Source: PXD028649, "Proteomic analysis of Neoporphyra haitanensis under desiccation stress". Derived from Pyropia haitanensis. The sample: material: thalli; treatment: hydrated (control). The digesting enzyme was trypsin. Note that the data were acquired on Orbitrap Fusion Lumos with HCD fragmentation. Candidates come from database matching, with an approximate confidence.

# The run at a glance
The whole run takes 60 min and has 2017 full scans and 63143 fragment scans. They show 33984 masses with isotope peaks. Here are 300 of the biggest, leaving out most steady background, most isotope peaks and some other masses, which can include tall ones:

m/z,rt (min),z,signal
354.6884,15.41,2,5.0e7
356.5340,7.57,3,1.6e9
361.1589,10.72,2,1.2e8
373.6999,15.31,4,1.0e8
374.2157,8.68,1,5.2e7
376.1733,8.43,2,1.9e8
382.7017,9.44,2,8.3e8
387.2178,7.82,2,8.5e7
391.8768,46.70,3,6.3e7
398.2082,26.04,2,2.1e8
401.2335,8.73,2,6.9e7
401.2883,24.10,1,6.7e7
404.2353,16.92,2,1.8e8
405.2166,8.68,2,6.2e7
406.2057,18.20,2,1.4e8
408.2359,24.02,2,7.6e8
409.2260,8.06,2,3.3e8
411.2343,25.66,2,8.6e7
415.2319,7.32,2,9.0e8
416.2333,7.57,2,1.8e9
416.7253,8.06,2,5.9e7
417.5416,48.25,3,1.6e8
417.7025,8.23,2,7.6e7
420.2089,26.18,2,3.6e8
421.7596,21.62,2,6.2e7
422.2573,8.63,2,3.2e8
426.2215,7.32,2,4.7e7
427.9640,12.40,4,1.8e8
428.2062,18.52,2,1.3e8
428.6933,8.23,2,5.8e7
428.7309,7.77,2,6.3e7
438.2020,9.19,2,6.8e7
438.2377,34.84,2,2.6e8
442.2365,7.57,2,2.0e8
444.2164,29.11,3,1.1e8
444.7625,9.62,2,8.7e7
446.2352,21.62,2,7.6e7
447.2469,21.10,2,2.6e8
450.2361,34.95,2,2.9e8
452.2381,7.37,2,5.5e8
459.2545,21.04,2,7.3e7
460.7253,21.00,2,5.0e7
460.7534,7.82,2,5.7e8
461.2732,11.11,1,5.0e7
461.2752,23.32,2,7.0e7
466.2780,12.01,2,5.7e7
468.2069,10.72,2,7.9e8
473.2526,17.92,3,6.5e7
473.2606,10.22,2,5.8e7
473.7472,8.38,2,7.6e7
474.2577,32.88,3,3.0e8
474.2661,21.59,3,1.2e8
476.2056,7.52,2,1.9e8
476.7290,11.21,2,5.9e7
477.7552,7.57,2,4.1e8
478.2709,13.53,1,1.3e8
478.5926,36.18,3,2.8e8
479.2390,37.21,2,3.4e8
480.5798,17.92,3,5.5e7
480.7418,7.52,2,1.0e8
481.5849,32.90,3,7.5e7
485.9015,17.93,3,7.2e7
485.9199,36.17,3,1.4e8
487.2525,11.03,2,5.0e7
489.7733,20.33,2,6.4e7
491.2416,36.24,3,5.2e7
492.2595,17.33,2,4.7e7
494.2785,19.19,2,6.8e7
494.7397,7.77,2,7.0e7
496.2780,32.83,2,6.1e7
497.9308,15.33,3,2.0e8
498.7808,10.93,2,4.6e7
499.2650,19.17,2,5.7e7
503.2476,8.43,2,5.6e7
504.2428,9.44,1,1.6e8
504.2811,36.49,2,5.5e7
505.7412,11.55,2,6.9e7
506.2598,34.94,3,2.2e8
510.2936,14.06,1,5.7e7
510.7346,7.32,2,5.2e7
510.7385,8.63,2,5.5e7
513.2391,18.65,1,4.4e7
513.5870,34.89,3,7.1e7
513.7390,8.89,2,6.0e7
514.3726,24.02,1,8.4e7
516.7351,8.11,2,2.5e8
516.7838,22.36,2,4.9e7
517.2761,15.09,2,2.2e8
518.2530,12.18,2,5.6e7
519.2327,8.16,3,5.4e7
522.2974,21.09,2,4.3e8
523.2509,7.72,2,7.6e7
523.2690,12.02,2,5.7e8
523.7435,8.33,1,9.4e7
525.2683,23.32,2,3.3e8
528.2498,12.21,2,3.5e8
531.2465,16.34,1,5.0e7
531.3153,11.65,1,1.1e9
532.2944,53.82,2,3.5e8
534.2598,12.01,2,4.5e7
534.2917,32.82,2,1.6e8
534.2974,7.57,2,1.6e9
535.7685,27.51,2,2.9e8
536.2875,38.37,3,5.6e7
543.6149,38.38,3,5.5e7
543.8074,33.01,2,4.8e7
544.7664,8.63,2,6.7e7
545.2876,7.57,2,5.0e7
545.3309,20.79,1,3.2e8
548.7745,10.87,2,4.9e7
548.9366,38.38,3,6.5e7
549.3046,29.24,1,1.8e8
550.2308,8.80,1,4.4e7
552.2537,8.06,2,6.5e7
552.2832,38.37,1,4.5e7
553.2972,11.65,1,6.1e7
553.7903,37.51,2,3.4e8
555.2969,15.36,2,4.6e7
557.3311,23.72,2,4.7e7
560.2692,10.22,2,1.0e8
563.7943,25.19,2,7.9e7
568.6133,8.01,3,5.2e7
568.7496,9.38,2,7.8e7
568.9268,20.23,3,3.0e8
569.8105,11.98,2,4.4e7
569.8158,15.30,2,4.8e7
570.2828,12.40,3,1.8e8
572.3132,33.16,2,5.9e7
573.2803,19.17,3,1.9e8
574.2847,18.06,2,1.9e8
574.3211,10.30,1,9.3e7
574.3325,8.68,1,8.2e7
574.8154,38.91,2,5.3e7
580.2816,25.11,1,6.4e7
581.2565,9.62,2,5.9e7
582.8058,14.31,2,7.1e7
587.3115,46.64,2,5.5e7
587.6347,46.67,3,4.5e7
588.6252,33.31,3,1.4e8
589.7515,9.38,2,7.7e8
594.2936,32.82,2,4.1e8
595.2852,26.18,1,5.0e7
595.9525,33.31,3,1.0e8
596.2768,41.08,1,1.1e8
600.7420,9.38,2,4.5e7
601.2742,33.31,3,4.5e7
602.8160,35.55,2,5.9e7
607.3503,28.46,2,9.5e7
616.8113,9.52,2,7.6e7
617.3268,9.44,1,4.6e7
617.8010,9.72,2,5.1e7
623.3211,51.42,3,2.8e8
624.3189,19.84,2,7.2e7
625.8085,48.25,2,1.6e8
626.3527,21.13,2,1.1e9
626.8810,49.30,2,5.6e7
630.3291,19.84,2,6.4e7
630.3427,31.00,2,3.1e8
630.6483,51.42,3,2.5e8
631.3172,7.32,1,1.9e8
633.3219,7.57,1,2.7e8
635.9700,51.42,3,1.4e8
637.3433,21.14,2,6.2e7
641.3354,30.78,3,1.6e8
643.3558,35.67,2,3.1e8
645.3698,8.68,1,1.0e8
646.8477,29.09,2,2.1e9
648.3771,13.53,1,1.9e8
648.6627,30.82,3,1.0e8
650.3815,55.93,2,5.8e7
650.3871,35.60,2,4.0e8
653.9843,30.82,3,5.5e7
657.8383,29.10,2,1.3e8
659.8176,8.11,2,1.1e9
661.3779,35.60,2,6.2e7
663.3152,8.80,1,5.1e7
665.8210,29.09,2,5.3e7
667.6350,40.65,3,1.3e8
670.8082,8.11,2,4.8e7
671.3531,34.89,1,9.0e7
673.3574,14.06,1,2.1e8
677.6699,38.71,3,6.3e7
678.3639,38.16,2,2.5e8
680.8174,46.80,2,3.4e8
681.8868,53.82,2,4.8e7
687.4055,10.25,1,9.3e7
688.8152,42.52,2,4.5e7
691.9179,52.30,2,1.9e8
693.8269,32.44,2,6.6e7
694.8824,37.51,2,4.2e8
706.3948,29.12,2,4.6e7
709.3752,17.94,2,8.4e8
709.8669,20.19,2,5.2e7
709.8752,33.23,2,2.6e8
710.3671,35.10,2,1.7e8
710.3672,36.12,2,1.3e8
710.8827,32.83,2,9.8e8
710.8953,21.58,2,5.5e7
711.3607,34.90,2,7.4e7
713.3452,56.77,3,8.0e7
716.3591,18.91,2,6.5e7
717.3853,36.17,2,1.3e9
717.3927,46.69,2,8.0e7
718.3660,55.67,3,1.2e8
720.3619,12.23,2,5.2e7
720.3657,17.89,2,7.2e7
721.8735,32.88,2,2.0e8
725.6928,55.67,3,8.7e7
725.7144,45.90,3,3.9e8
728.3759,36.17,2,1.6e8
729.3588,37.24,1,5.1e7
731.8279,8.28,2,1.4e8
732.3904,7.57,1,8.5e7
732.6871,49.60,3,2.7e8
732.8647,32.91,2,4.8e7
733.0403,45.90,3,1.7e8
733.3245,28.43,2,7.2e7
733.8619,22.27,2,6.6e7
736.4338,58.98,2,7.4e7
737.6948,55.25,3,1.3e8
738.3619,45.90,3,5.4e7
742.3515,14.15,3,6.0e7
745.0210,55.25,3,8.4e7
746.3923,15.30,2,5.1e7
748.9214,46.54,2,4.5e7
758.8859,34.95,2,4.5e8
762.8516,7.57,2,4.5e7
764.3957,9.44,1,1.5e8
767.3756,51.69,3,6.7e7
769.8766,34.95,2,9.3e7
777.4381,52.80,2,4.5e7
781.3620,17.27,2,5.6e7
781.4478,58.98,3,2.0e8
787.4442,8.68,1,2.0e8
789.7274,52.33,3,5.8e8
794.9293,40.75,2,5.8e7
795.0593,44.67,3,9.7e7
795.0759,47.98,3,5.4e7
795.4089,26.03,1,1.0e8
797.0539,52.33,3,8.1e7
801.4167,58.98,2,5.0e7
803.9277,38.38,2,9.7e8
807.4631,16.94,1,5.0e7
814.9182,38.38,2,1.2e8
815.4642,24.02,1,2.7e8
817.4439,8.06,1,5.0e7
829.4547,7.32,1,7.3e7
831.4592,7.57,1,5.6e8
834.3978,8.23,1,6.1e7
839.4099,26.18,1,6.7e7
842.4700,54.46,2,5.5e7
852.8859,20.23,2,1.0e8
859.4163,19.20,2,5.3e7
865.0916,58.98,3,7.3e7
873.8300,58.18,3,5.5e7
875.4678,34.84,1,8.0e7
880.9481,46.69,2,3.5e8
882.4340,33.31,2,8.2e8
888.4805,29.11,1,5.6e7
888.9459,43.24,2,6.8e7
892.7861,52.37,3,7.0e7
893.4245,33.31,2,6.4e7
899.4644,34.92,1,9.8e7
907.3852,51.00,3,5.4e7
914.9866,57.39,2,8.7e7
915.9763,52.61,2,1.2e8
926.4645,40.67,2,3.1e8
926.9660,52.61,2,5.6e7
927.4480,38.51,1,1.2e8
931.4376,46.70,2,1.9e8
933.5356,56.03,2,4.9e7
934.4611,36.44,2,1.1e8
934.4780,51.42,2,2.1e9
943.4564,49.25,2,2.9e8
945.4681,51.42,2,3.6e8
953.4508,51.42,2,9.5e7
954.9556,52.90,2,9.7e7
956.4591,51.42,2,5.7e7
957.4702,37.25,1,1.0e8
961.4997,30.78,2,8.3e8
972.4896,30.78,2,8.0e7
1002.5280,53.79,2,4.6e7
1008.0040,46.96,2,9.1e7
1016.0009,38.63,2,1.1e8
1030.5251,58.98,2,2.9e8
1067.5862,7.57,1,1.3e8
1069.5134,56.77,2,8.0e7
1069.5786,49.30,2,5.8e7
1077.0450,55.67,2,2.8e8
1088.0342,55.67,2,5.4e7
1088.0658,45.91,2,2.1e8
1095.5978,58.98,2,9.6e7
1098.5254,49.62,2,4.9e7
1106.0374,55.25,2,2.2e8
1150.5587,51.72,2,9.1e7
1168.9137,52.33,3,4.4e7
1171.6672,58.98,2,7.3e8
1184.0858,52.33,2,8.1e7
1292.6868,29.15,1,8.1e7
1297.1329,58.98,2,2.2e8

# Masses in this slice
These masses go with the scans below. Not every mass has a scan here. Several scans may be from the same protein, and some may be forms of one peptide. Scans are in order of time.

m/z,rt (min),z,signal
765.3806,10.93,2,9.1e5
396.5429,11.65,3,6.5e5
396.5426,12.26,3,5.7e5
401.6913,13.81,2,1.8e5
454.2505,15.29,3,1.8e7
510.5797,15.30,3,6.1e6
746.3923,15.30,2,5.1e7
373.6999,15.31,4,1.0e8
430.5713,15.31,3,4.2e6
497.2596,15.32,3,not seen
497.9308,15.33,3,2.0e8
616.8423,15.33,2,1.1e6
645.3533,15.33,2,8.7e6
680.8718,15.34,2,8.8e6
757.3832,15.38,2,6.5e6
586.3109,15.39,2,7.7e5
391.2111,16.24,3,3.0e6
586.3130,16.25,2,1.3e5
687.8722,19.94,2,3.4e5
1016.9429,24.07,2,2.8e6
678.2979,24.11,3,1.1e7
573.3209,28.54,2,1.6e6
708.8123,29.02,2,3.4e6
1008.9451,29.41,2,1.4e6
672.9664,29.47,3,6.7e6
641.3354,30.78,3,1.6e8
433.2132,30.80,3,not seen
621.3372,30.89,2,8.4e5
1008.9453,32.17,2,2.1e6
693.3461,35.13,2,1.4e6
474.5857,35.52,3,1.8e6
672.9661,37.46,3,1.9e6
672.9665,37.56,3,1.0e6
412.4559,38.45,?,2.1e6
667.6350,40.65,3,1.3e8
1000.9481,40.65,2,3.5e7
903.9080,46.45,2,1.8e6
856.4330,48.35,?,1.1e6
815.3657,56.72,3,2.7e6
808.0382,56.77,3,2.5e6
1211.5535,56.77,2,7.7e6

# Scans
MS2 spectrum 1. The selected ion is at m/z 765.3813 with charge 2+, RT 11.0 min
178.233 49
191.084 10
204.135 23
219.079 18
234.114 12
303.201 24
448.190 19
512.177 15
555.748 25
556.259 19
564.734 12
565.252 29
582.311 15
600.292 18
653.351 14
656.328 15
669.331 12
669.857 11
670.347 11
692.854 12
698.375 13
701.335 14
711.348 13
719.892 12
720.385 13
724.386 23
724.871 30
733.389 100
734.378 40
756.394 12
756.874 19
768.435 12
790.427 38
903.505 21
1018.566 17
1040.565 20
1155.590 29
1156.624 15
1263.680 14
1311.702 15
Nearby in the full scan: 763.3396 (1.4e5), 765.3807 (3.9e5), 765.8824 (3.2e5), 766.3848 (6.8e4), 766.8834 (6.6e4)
Proposed peptides: no confident match

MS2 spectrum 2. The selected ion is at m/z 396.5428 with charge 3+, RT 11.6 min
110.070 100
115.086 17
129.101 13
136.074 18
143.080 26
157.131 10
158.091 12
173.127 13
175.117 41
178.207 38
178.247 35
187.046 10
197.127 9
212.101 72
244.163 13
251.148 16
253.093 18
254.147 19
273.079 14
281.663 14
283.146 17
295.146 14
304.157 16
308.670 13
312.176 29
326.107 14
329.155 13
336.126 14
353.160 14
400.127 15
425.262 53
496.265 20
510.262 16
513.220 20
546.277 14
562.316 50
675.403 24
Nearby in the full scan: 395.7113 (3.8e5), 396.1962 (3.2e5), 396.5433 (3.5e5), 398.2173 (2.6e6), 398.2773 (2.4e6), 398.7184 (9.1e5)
Proposed peptides: {"HDM(+15.99)ILHLHR": 0.99}
Matched peaks:
110.07: H immonium
158.09: y(1)-NH3
175.12: y(1)
251.15: internal LH
253.09: b(2)
281.66: y(4)++
295.15: y(2)-NH3
312.18: y(2)
400.13: b(3)
425.26: y(3)
513.22: b(4)
562.32: y(4)
675.40: y(5)

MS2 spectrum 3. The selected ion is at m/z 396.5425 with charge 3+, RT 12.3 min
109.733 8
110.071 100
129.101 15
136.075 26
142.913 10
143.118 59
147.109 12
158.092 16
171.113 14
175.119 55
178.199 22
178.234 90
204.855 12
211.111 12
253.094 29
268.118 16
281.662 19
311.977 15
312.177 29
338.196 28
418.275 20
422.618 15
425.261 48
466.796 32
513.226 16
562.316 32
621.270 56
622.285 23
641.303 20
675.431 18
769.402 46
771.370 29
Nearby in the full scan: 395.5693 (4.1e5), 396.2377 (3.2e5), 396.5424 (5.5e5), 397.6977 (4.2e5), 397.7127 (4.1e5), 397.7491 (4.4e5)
The same precursor as scan 2. Shared peaks include scan 2's b(2), y(1), y(2), y(3), y(4) and y(4)++.
Proposed peptides: {"HDM(+15.99)ILHLHR": 0.98}
Matched peaks:
110.07: H immonium
158.09: y(1)-NH3
175.12: y(1)
253.09: b(2)
281.66: y(4)++
312.18: y(2)
425.26: y(3)
562.32: y(4)

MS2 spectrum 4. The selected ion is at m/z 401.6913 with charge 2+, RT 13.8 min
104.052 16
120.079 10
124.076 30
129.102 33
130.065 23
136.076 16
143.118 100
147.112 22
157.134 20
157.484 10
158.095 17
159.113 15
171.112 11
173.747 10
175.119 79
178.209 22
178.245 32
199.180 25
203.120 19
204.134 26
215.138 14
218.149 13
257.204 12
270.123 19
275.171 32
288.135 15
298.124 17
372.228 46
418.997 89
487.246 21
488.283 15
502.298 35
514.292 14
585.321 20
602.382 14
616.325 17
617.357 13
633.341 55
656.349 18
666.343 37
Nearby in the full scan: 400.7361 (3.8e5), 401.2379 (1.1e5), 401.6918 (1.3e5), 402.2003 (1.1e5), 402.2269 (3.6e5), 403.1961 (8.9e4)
Proposed peptides: {"EWDPAGK": 0.85}
Matched peaks:
129.10: y(1)-H2O
147.11: y(1)
204.13: y(2)
275.17: y(3)
288.14: a(2)
372.23: y(4)
487.25: y(5)

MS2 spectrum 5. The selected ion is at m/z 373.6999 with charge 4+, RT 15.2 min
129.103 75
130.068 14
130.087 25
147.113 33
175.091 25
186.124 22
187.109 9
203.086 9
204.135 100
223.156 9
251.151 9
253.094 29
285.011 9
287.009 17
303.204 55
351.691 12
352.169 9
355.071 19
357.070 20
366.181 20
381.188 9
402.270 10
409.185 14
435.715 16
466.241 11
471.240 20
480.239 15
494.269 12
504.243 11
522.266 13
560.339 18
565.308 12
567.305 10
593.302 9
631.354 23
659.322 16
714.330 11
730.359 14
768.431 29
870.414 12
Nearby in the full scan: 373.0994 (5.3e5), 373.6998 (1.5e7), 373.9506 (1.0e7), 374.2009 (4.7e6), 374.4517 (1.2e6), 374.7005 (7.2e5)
Proposed peptides: {"MAGVDHIHAGTVVGK": 0.99}
Matched peaks:
129.10: y(1)-H2O
130.09: y(1)-NH3
147.11: y(1)
175.09: a(2)
186.12: y(2)-H2O
187.11: y(2)-NH3
203.09: b(2)
204.14: y(2)
223.16: internal HI-CO
251.15: internal HI
253.09: internal DH
303.20: y(3)
402.27: y(4)
409.19: internal GVDH
560.34: y(6)
567.31: y(11)++
768.43: y(8)

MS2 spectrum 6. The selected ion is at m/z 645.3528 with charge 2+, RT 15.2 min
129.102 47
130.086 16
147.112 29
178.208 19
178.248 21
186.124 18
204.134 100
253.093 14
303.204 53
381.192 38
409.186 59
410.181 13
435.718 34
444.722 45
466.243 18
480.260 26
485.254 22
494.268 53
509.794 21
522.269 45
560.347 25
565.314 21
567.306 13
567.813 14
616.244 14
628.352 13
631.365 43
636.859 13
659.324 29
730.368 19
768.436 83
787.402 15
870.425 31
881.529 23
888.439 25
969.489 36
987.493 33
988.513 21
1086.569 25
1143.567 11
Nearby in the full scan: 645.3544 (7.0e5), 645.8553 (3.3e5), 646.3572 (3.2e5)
Relative to scan 5, the neutral mass is about 202.08 Da lighter. The two peak together, so the shorter may have broken off the longer in the ion source. The peaks in common include scan 5's y(1), y(2), y(3), y(6), y(8) and y(11)++.
Proposed peptides: {"GVDHIHAGTVVGK": 0.99}
Matched peaks:
129.10: a(2)
130.09: y(1)-NH3
147.11: y(1)
186.12: y(2)-H2O
204.13: y(2)
253.09: internal DH
303.20: y(3)
409.19: b(4)
435.72: b(9)-H2O++
444.72: b(9)++
485.25: b(10)-H2O++
509.79: y(10)++
522.27: b(5)
560.35: y(6)
567.31: y(11)++
631.37: y(7)
659.32: b(6)
730.37: b(7)
768.44: y(8)
870.43: b(9)-H2O
881.53: y(9)
888.44: b(9)
969.49: b(10)-H2O
987.49: b(10)
1086.57: b(11)

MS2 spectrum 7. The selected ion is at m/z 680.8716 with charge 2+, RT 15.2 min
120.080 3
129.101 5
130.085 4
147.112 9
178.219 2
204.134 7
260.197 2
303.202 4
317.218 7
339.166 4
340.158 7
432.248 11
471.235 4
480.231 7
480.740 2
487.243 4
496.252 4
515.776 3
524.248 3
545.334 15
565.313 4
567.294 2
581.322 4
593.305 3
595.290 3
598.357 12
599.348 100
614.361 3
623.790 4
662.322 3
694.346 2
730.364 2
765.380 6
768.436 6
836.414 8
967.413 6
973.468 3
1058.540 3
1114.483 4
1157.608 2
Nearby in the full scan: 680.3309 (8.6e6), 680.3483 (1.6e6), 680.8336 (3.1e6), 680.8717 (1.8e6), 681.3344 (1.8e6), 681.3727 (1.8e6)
Compared with scan 6, the neutral mass is about 71.04 Da heavier. The two peak together, so the shorter may have broken off the longer in the ion source. Shared peaks include that scan's y(1), y(2), y(3) and y(8). Moved by the same mass: that scan's b(5) to 593.31 (b(6) here), b(6) to 730.36 (b(7) here), b(10) to 1058.54 (b(11) here), b(11) to 1157.61 (b(12) here).
Proposed peptides: {"AGVDHIHAGTVVGK": 0.90}
Matched peaks:
129.10: y(1)-H2O
130.09: y(1)-NH3
147.11: y(1)
204.13: y(2)
303.20: y(3)
471.24: b(10)-H2O++
565.31: a(6)
593.31: b(6)
730.36: b(7)
768.44: y(8)
1058.54: b(11)
1157.61: b(12)

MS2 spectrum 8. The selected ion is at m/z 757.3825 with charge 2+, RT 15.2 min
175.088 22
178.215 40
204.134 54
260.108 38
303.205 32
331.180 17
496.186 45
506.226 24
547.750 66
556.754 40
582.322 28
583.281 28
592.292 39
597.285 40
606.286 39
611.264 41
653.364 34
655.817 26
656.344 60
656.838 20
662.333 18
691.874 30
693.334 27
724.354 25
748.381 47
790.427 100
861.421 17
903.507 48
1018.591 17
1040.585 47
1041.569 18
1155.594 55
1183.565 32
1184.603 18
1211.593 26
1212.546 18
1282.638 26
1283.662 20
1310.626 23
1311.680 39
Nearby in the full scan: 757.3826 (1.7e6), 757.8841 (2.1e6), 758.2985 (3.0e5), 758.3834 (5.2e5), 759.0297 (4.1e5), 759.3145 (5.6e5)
Proposed peptides: unidentified

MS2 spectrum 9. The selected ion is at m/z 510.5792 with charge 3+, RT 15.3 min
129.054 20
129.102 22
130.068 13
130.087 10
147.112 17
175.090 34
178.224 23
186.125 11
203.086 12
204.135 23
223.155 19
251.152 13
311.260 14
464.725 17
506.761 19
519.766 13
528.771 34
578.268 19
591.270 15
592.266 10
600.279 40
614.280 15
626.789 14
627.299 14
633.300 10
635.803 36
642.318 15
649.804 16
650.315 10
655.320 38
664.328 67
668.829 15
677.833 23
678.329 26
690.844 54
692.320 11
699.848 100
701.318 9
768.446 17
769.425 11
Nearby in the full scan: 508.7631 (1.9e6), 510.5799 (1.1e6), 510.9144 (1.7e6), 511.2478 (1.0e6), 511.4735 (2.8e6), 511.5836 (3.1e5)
Proposed peptides: {"MAGVDHIHAGTVVGK and a calcium ion in place of two protons (+37.947 Da), position not fixed by the fragments": 0.40}
Matched peaks:
129.10: y(1)-H2O
130.09: y(1)-NH3
147.11: y(1)
175.09: a(2)
186.13: y(2)-H2O
203.09: b(2)
204.14: y(2)
223.16: internal HI-CO
251.15: internal HI
627.30: y(12)-NH3++
635.80: y(12)++
655.32: y(13)-H2O++
664.33: y(13)++
690.84: y(14)-H2O++
692.32: b(14)++
699.85: y(14)++
768.45: y(8)

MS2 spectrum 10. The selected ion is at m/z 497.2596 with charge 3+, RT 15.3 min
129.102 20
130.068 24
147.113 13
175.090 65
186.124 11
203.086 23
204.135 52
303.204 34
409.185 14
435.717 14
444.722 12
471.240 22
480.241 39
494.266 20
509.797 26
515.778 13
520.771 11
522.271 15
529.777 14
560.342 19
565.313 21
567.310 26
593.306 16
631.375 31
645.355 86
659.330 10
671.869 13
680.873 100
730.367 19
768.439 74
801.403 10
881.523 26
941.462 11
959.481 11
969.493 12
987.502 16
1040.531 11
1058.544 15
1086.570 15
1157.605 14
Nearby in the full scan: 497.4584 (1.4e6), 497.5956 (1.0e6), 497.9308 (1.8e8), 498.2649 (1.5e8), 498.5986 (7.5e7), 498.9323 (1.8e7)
Proposed peptides: unidentified

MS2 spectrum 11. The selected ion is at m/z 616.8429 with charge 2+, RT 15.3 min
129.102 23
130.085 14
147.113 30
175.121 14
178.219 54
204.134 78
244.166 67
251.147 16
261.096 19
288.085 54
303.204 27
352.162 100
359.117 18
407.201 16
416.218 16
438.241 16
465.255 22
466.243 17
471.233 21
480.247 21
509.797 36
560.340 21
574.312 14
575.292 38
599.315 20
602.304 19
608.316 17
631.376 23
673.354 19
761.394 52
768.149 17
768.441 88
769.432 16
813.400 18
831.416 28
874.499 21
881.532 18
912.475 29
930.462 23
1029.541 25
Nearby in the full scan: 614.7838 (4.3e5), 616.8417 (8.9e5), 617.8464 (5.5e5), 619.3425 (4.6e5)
Against scan 6, this peptide measures about 57.02 Da lighter. The two peak together, so the shorter may have broken off the longer in the ion source. Recurring here: scan 6's y(1), y(2), y(3), y(6), y(7), y(8), y(9) and y(10)++. Moved by the same mass: scan 6's b(4) to 352.16 (b(3) here), b(6) to 602.30 (b(5) here), b(7) to 673.35 (b(6) here), b(9) to 831.42 (b(8) here), b(10) to 930.46 (b(9) here).
Proposed peptides: {"VDHIHAGTVVGK": 0.99}
Matched peaks:
129.10: y(1)-H2O
130.09: y(1)-NH3
147.11: y(1)
204.13: y(2)
303.20: y(3)
352.16: b(3)
407.20: b(8)-H2O++
509.80: y(10)++
560.34: y(6)
574.31: a(5)
602.30: b(5)
608.32: parent-NH3++
631.38: y(7)
673.35: b(6)
768.44: y(8)
813.40: b(8)-H2O
831.42: b(8)
881.53: y(9)
912.48: b(9)-H2O
930.46: b(9)
1029.54: b(10)

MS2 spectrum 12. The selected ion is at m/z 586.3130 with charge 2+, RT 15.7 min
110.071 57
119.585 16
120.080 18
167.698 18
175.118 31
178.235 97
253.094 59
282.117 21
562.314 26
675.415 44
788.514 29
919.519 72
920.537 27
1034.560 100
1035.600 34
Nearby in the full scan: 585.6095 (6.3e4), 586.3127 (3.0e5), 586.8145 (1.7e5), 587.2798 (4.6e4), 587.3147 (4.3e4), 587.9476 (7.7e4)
Relative to scan 3, the neutral mass is about 15.99 Da lighter. The peaks in common include scan 3's b(2), y(1) and y(4).
Proposed peptides: {"HDMILHLHR": 0.99}
Matched peaks:
110.07: H immonium
175.12: y(1)
253.09: b(2)
562.31: y(4)
675.42: y(5)
919.52: y(7)
1034.56: y(8)

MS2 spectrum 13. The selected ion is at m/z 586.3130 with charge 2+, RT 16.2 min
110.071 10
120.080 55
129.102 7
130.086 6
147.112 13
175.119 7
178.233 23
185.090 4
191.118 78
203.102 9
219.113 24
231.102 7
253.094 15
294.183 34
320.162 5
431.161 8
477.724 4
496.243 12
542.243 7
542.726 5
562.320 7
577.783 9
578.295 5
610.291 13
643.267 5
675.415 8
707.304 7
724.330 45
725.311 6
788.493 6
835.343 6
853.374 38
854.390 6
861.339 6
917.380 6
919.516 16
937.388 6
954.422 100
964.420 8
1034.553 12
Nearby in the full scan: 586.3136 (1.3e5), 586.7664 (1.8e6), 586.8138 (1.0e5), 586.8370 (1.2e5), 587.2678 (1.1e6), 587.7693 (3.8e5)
Same precursor as scan 12. Shared peaks include that scan's b(2), y(1), y(4), y(5), y(7) and y(8).
Proposed peptides: {"HDMILHLHR": 0.90}
Matched peaks:
110.07: H immonium
175.12: y(1)
253.09: b(2)
562.32: y(4)
610.29: b(5)
675.42: y(5)
788.49: y(6)
919.52: y(7)
1034.55: y(8)

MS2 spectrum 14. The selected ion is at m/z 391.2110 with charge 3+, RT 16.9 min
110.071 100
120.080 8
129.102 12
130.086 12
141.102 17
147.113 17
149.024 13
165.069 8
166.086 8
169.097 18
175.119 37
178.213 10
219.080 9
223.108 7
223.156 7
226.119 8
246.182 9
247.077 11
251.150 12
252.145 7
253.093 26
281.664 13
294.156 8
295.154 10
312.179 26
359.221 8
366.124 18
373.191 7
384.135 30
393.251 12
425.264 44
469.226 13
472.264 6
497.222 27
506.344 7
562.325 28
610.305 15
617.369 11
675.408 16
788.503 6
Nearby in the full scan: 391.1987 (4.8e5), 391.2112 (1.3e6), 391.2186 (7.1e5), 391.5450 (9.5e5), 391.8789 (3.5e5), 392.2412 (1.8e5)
Same neutral mass as scan 12, at another charge. Shared peaks include scan 12's b(2), y(1), y(4) and y(5).
Proposed peptides: {"HDMILHLHR": 0.99}
Matched peaks:
110.07: H immonium
175.12: y(1)
219.08: internal DM-CO
223.16: internal LH-CO
247.08: internal DM
251.15: internal LH
253.09: b(2)
281.66: y(4)++
295.15: y(2)-NH3
312.18: y(2)
366.12: b(3)-H2O
384.14: b(3)
425.26: y(3)
469.23: a(4)
497.22: b(4)
562.33: y(4)
610.31: b(5)
675.41: y(5)
788.50: y(6)

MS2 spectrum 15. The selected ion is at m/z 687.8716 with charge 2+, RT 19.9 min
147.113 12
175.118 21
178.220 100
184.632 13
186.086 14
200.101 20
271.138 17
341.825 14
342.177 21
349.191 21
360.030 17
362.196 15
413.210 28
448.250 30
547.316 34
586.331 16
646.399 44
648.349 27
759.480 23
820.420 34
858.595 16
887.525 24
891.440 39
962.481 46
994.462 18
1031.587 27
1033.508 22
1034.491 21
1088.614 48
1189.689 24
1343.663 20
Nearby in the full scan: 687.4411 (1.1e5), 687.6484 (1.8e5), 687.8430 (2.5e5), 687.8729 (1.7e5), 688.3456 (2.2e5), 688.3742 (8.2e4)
Proposed peptides: no reliable match

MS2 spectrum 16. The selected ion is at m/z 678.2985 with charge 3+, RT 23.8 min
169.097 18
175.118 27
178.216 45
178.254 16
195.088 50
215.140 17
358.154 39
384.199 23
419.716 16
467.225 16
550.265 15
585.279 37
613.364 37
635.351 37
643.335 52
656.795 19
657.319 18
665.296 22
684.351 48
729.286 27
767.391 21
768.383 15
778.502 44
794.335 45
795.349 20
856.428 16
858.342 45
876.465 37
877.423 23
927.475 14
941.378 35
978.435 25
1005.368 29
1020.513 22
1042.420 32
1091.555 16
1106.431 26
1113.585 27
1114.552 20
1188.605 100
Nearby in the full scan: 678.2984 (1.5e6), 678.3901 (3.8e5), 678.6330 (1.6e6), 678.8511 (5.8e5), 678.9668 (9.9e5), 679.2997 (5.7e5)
Proposed peptides: {"GHYLNVTAATM(+15.99)EDM(+15.99)YER": 0.99}
Matched peaks:
175.12: y(1)
195.09: b(2)
358.15: b(3)
384.20: b(7)-H2O++
419.72: b(8)-H2O++
467.23: y(3)
550.27: y(4)-CH4SO
585.28: b(5)
684.35: b(6)
729.29: y(5)
767.39: b(7)-H2O
794.34: y(6)-CH4SO
856.43: b(8)
858.34: y(6)
927.48: b(9)
1005.37: y(7)
1042.42: y(8)-CH4SO
1106.43: y(8)

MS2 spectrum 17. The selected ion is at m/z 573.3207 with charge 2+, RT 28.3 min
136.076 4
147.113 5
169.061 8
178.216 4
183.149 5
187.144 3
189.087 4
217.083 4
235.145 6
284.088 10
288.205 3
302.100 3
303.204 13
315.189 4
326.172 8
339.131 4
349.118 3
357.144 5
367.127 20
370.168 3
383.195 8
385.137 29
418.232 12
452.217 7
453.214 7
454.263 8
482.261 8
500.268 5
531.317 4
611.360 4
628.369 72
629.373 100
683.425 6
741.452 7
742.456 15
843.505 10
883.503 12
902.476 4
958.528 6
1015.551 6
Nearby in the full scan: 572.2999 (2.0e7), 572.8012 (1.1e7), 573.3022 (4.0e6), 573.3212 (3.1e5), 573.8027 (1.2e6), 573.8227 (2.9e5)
Proposed peptides: {"YVAEGPQILR": 0.50}
Matched peaks:
136.08: Y immonium
235.15: a(2)
288.21: y(2)
683.43: y(6)
883.50: y(8)

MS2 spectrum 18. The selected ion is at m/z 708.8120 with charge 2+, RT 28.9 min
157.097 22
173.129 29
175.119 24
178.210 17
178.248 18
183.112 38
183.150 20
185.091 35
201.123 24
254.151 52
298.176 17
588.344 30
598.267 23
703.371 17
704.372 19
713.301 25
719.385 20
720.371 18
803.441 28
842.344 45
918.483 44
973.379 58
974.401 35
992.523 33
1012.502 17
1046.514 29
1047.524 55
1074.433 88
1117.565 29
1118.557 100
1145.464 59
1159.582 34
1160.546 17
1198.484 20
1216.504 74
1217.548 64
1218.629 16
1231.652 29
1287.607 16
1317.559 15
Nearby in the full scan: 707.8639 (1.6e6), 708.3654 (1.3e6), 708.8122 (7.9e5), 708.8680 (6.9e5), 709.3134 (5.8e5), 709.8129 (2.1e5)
Proposed peptides: {"VTAATMEDMYER": 0.99}
Matched peaks:
173.13: a(2)
175.12: y(1)
183.11: b(2)-H2O
201.12: b(2)
254.15: b(3)-H2O
598.27: y(4)
713.30: y(5)
842.34: y(6)
973.38: y(7)
1074.43: y(8)
1145.46: y(9)
1198.48: y(10)-H2O
1216.50: y(10)
1317.56: y(11)

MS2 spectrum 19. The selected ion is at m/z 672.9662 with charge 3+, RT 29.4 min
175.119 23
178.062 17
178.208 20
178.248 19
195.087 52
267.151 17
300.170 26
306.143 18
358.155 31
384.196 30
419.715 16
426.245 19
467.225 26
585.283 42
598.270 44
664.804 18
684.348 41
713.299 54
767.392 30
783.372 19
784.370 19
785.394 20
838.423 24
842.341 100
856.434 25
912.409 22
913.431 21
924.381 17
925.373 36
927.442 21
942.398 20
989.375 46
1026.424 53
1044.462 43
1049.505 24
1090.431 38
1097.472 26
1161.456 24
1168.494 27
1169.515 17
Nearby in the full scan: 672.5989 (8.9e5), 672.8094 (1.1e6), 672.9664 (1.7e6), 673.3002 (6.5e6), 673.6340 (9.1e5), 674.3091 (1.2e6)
Compared with scan 16, this peptide measures about 16.00 Da lighter. Shared peaks include scan 16's b(2), b(3), b(5), b(6), b(8), y(1) and y(3). Moved by the same mass: scan 16's y(5) to 713.30, y(6) to 842.34, y(7) to 989.38, y(8) to 1090.43.
Proposed peptides: {"GHYLNVTAATM(+15.99)EDMYER": 0.99}
Matched peaks:
175.12: y(1)
195.09: b(2)
358.16: b(3)
384.20: b(7)-H2O++
419.72: b(8)-H2O++
467.23: y(3)
585.28: b(5)
598.27: y(4)
684.35: b(6)
713.30: y(5)
767.39: b(7)-H2O
785.39: b(7)
838.42: b(8)-H2O
842.34: y(6)
856.43: b(8)
925.37: y(7)-CH4SO
989.38: y(7)
1026.42: y(8)-CH4SO
1090.43: y(8)
1161.46: y(9)
1168.49: y(10)-CH4SO

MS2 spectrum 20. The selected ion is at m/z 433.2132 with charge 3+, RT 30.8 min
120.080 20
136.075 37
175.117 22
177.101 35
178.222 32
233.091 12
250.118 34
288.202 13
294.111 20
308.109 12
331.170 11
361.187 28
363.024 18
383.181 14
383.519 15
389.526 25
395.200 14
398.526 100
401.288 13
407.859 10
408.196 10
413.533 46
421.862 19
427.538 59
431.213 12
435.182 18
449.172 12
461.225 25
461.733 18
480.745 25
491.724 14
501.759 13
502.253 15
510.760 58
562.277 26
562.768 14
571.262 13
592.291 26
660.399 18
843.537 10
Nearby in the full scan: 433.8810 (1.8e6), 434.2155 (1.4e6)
Proposed peptides: {"NYVAEGPQILR and a calcium ion in place of two protons (+37.947 Da), position not fixed by the fragments": 0.90}
Matched peaks:
136.08: Y immonium
175.12: y(1)
250.12: a(2)
288.20: y(2)
395.20: y(10)+++
401.29: y(3)
427.54: parent-NH3+++
461.23: y(8)++
501.76: y(9)-H2O++
510.76: y(9)++
592.29: y(10)++

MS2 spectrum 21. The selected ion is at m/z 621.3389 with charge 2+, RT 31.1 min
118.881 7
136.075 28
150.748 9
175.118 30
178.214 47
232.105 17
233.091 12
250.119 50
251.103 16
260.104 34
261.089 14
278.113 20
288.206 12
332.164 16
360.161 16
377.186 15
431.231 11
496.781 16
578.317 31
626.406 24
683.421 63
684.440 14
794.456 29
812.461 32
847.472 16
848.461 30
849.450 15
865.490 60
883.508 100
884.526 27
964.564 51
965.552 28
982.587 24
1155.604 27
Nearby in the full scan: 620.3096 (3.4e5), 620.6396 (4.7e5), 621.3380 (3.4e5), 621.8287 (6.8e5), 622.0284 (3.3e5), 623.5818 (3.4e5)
Proposed peptides: {"NYVAE(-18.01)GPQILR": 0.85}
Matched peaks:
136.08: Y immonium
175.12: y(1)
250.12: a(2)
260.10: b(2)-H2O
261.09: b(2)-NH3
278.11: b(2)
288.21: y(2)
360.16: b(3)-NH3
377.19: b(3)
626.41: y(5)
683.42: y(6)
794.46: y(7)
847.47: y(8)-H2O
848.46: y(8)-NH3
865.49: y(8)
964.56: y(9)

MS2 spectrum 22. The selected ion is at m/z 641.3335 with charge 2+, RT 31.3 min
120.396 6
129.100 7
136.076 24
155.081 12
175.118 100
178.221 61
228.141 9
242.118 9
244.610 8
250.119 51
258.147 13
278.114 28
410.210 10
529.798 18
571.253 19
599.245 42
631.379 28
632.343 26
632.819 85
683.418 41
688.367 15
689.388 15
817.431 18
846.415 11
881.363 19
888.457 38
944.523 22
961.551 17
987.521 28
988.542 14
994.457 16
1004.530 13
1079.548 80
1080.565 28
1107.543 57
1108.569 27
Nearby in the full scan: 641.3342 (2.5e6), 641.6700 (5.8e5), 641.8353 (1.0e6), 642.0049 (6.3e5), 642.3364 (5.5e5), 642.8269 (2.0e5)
Relative to scan 21, the neutral mass is about 39.99 Da heavier. Recurring here: that scan's b(2), y(1) and y(6).
Proposed peptides: {"NYVAEGPQILR and a sodium ion in place of a proton (+21.982 Da), position not fixed by the fragments": 0.90}
Matched peaks:
136.08: Y immonium
155.08: internal GP
175.12: y(1)
250.12: a(2)
278.11: b(2)
599.25: b(5)
632.82: parent-NH3++
683.42: y(6)
817.43: y(7)-NH3
881.36: b(8)
888.46: y(8)-NH3
987.52: y(9)-NH3
994.46: b(9)
1079.55: a(10)
1107.54: b(10)

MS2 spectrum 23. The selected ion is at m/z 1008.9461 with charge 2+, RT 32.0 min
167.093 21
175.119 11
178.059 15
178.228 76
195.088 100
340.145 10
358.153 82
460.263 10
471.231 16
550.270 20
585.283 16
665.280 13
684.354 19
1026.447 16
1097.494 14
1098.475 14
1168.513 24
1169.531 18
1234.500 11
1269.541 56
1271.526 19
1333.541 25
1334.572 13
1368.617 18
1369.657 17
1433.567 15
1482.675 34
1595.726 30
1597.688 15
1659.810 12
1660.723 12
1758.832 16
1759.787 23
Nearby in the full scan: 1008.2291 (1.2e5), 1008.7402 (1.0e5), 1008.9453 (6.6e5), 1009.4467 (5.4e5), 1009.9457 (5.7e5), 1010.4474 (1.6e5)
The same neutral mass as scan 19, in a different charge state, but 3 min later. Shared peaks include that scan's b(2), b(3), b(5), b(6) and y(1).
Proposed peptides: {"GHYLNVTAATM(+15.99)EDMYER": 0.50, "GHYLNVTAATMEDM(+15.99)YER": 0.40}
Matched peaks, assuming the first:
167.09: a(2)
175.12: y(1)
195.09: b(2)
340.15: b(3)-H2O
358.15: b(3)
471.23: b(4)
585.28: b(5)
684.35: b(6)
1269.54: y(11)-CH4SO
1333.54: y(11)
1368.62: y(12)-CH4SO

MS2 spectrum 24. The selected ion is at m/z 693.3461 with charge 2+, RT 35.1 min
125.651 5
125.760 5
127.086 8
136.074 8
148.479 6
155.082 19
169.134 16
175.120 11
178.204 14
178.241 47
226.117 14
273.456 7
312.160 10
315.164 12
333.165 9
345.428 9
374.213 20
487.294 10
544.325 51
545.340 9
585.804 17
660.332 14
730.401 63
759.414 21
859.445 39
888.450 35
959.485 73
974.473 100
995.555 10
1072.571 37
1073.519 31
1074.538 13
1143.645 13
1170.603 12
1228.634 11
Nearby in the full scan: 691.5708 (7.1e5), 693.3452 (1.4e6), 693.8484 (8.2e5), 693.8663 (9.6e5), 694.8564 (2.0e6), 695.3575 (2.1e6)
Proposed peptides: no reliable match

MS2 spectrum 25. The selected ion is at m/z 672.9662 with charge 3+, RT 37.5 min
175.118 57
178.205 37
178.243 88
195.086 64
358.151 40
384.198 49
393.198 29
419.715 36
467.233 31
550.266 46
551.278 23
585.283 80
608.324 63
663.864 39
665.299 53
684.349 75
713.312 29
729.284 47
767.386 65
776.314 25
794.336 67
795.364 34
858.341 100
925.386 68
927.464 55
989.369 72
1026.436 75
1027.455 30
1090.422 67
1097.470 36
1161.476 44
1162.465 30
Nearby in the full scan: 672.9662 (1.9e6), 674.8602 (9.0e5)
The same precursor as scan 19, but 8 min later. A modification may sit on another residue here, which would move the fragments between the two sites. Shared peaks include that scan's b(3), b(5), b(6), y(1), y(3), y(7), y(8) and y(9).
Proposed peptides: {"GHYLNVTAATMEDM(+15.99)YER": 0.99}
Matched peaks:
175.12: y(1)
195.09: b(2)
358.15: b(3)
384.20: b(7)-H2O++
393.20: b(7)++
419.72: b(8)-H2O++
467.23: y(3)
550.27: y(4)-CH4SO
585.28: b(5)
684.35: b(6)
729.28: y(5)
767.39: b(7)-H2O
794.34: y(6)-CH4SO
858.34: y(6)
927.46: b(9)
989.37: y(7)
1090.42: y(8)
1161.48: y(9)

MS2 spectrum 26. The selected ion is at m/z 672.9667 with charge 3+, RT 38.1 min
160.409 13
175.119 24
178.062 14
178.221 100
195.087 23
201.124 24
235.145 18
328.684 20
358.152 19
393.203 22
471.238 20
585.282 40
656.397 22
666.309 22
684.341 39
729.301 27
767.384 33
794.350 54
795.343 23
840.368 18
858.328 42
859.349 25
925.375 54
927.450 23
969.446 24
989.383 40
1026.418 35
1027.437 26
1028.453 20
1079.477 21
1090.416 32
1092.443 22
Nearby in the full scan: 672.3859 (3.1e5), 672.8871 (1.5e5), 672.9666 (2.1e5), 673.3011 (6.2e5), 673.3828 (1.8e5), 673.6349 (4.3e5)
Same precursor as scan 19, but 9 min later. A modification may sit on another residue here, which would move the fragments between the two sites. Shared peaks include scan 19's b(2), b(3), b(5), b(6), y(1), y(7) and y(8).
Proposed peptides: {"GHYLNVTAATMEDM(+15.99)YER": 0.99}
Matched peaks:
175.12: y(1)
195.09: b(2)
358.15: b(3)
393.20: b(7)++
471.24: b(4)
585.28: b(5)
684.34: b(6)
729.30: y(5)
767.38: b(7)-H2O
858.33: y(6)
925.38: y(7)-CH4SO
989.38: y(7)
1026.42: y(8)-CH4SO
1090.42: y(8)

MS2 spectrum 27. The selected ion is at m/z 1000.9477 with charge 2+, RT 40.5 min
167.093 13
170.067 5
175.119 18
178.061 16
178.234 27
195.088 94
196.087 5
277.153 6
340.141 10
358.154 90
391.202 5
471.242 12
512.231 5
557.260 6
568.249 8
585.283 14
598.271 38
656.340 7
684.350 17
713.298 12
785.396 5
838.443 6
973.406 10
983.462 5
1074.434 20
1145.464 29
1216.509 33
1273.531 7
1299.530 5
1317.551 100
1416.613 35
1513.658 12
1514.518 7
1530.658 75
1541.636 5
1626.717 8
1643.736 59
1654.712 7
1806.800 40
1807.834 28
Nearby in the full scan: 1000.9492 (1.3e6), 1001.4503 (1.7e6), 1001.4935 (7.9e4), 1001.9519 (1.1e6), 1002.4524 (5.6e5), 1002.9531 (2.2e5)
Relative to scan 19, the neutral mass is about 16.00 Da lighter. Recurring here: scan 19's b(2), b(3), b(5), b(6), b(7), y(1), y(4) and y(5). Moved by the same mass: that scan's y(8) to 1074.43, y(9) to 1145.46.
Proposed peptides: {"GHYLNVTAATMEDMYER": 0.99}
Matched peaks:
167.09: a(2)
175.12: y(1)
195.09: b(2)
277.15: internal YL
340.14: b(3)-H2O
358.15: b(3)
391.20: internal YLN
471.24: b(4)
568.25: b(5)-NH3
585.28: b(5)
598.27: y(4)
684.35: b(6)
713.30: y(5)
785.40: b(7)
1074.43: y(8)
1145.46: y(9)
1216.51: y(10)
1299.53: y(11)-H2O
1317.55: y(11)
1416.61: y(12)
1513.66: y(13)-NH3
1530.66: y(13)
1626.72: y(14)-NH3
1643.74: y(14)
1806.80: y(15)

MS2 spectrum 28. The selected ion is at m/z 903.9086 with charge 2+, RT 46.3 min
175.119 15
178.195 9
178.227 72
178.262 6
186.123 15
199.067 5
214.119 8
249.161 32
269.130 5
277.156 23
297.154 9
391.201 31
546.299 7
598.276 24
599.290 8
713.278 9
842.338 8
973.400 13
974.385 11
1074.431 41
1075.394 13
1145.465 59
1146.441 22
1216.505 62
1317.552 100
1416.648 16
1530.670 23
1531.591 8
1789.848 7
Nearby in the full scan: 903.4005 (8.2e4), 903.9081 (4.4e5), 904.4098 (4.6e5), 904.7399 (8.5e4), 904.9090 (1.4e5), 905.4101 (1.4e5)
Relative to scan 27, the neutral mass is about 194.08 Da lighter. Shared peaks include that scan's y(1), y(4), y(8), y(9), y(10), y(11) and y(13). Moved by the same mass: scan 27's b(4) to 277.16 (b(2) here), b(5) to 391.20 (b(3) here).
Proposed peptides: {"YLNVTAATMEDMYER": 0.99}
Matched peaks:
175.12: y(1)
186.12: internal NV-CO
214.12: internal NV
249.16: a(2)
277.16: b(2)
391.20: b(3)
598.28: y(4)
842.34: y(6)
1074.43: y(8)
1145.47: y(9)
1216.51: y(10)
1317.55: y(11)
1530.67: y(13)

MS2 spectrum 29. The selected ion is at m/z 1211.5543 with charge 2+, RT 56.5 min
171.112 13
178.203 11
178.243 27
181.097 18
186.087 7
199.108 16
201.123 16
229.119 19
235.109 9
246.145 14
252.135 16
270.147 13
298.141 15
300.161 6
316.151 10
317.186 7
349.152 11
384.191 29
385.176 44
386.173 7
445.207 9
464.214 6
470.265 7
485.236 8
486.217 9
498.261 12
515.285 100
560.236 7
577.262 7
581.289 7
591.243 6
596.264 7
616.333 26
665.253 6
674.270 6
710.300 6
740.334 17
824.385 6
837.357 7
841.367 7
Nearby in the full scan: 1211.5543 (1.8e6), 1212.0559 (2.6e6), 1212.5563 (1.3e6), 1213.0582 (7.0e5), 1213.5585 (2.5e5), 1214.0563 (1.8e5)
Proposed peptides: {"DISFNYTSTDTADFVETPTANI": 0.90}
Matched peaks:
171.11: internal TP-CO
181.10: internal TP-H2O
186.09: internal AN
199.11: internal TP
201.12: a(2)
229.12: b(2)
235.11: internal SF
246.15: y(2)
252.14: internal PTA-H2O
270.15: internal PTA
298.14: b(3)-H2O
300.16: y(3)-NH3
316.15: b(3)
317.19: y(3)
349.15: internal SFN
384.19: internal PTAN
445.21: b(4)-H2O
498.26: y(5)-NH3
515.29: y(5)
560.24: b(5)-NH3
577.26: b(5)
616.33: y(6)
740.33: b(6)
841.37: b(7)

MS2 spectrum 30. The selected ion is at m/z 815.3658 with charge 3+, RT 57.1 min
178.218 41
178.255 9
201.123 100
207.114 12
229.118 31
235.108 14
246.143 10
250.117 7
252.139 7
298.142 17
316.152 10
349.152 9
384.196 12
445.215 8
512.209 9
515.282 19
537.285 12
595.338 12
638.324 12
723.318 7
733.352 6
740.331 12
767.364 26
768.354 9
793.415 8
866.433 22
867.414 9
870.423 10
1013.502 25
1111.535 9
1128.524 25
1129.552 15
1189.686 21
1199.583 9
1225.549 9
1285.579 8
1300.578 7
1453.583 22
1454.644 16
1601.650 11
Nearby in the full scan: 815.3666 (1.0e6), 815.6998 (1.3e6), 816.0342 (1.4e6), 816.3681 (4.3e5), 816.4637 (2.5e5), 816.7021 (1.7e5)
Proposed peptides: {"DISFNYTSTDTADFVETPTANI plus a sodium ion in place of a proton (+21.982 Da), site not determined": 0.40}
Matched peaks:
201.12: a(2)
207.11: internal SF-CO
229.12: b(2)
235.11: internal SF
246.14: y(2)
298.14: b(3)-H2O
316.15: b(3)
349.15: internal SFN
445.22: b(4)-H2O
515.28: y(5)
740.33: b(6)
767.36: y(7)
866.43: y(8)
1013.50: y(9)
1128.52: y(10)
1199.58: y(11)
1300.58: y(12)

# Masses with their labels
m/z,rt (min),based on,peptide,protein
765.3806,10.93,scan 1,not assigned,-
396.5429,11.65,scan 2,HDM(+15.99)ILHLHR,rbcL
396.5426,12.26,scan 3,HDM(+15.99)ILHLHR,rbcL
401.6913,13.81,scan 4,EWDPAGK,Uncharacterized protein (A0ACC3CAL8)
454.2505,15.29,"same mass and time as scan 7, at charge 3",AGVDHIHAGTVVGK,rbcL
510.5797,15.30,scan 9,MAGVDHIHAGTVVGK with a calcium ion in place of two protons (+37.947 Da) (unlocalised) (only a guess),"rbcL, if the peptide is right"
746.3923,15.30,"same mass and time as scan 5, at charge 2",MAGVDHIHAGTVVGK,rbcL
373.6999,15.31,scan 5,MAGVDHIHAGTVVGK,rbcL
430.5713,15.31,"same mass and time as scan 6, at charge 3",GVDHIHAGTVVGK,rbcL
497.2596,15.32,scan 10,not assigned,-
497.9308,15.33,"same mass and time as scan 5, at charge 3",MAGVDHIHAGTVVGK,rbcL
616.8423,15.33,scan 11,VDHIHAGTVVGK,rbcL
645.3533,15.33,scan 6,GVDHIHAGTVVGK,rbcL
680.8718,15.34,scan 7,AGVDHIHAGTVVGK,rbcL
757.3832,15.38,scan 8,not assigned,-
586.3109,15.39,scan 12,HDMILHLHR,rbcL
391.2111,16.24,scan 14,HDMILHLHR,rbcL
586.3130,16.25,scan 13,HDMILHLHR,rbcL
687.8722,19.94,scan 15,not assigned,-
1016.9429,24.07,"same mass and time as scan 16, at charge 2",GHYLNVTAATM(+15.99)EDM(+15.99)YER,rbcL
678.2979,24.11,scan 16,GHYLNVTAATM(+15.99)EDM(+15.99)YER,rbcL
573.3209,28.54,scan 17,YVAEGPQILR (uncertain),"rbcL, if the peptide is right"
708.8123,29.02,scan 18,VTAATMEDMYER,rbcL
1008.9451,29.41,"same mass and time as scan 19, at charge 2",GHYLNVTAATM(+15.99)EDMYER,rbcL
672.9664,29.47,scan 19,GHYLNVTAATM(+15.99)EDMYER,rbcL
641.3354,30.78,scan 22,NYVAEGPQILR with a sodium ion in place of a proton (+21.982 Da); the site is not settled,rbcL
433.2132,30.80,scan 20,NYVAEGPQILR with a calcium ion in place of two protons (+37.947 Da); the site is not settled,rbcL
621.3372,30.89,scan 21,NYVAE(-18.01)GPQILR,rbcL
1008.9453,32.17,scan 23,GHYLNVTAATM(+15.99)EDMYER (site uncertain),rbcL
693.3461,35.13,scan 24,not assigned,-
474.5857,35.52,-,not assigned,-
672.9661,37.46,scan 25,GHYLNVTAATMEDM(+15.99)YER,rbcL
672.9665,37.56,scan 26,GHYLNVTAATMEDM(+15.99)YER,rbcL
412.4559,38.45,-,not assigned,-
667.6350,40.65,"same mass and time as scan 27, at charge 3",GHYLNVTAATMEDMYER,rbcL
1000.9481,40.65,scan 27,GHYLNVTAATMEDMYER,rbcL
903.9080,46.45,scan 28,YLNVTAATMEDMYER,rbcL
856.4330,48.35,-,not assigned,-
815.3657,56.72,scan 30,"DISFNYTSTDTADFVETPTANI, carrying a sodium ion in place of a proton (+21.982 Da) at an undetermined site (only a guess)","rbcL, if the peptide is right"
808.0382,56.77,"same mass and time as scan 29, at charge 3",DISFNYTSTDTADFVETPTANI,rbcL
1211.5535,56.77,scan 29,DISFNYTSTDTADFVETPTANI,rbcL

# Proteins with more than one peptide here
- Scans 2, 3, 5, 6, 7, 11, 12, 13, 14, 16, 18, 19, 20, 21, 22, 23, 25, 26, 27, 28 and 29: 10 peptides of Ribulose bisphosphate carboxylase large chain (rbcL, Q760R5, Pyropia haitanensis). These scans cover residues 241-257, 290-298, 323-337, 439-449 and 467-488 of its 488 residues. Scans 9, 17 and 30 may belong here too.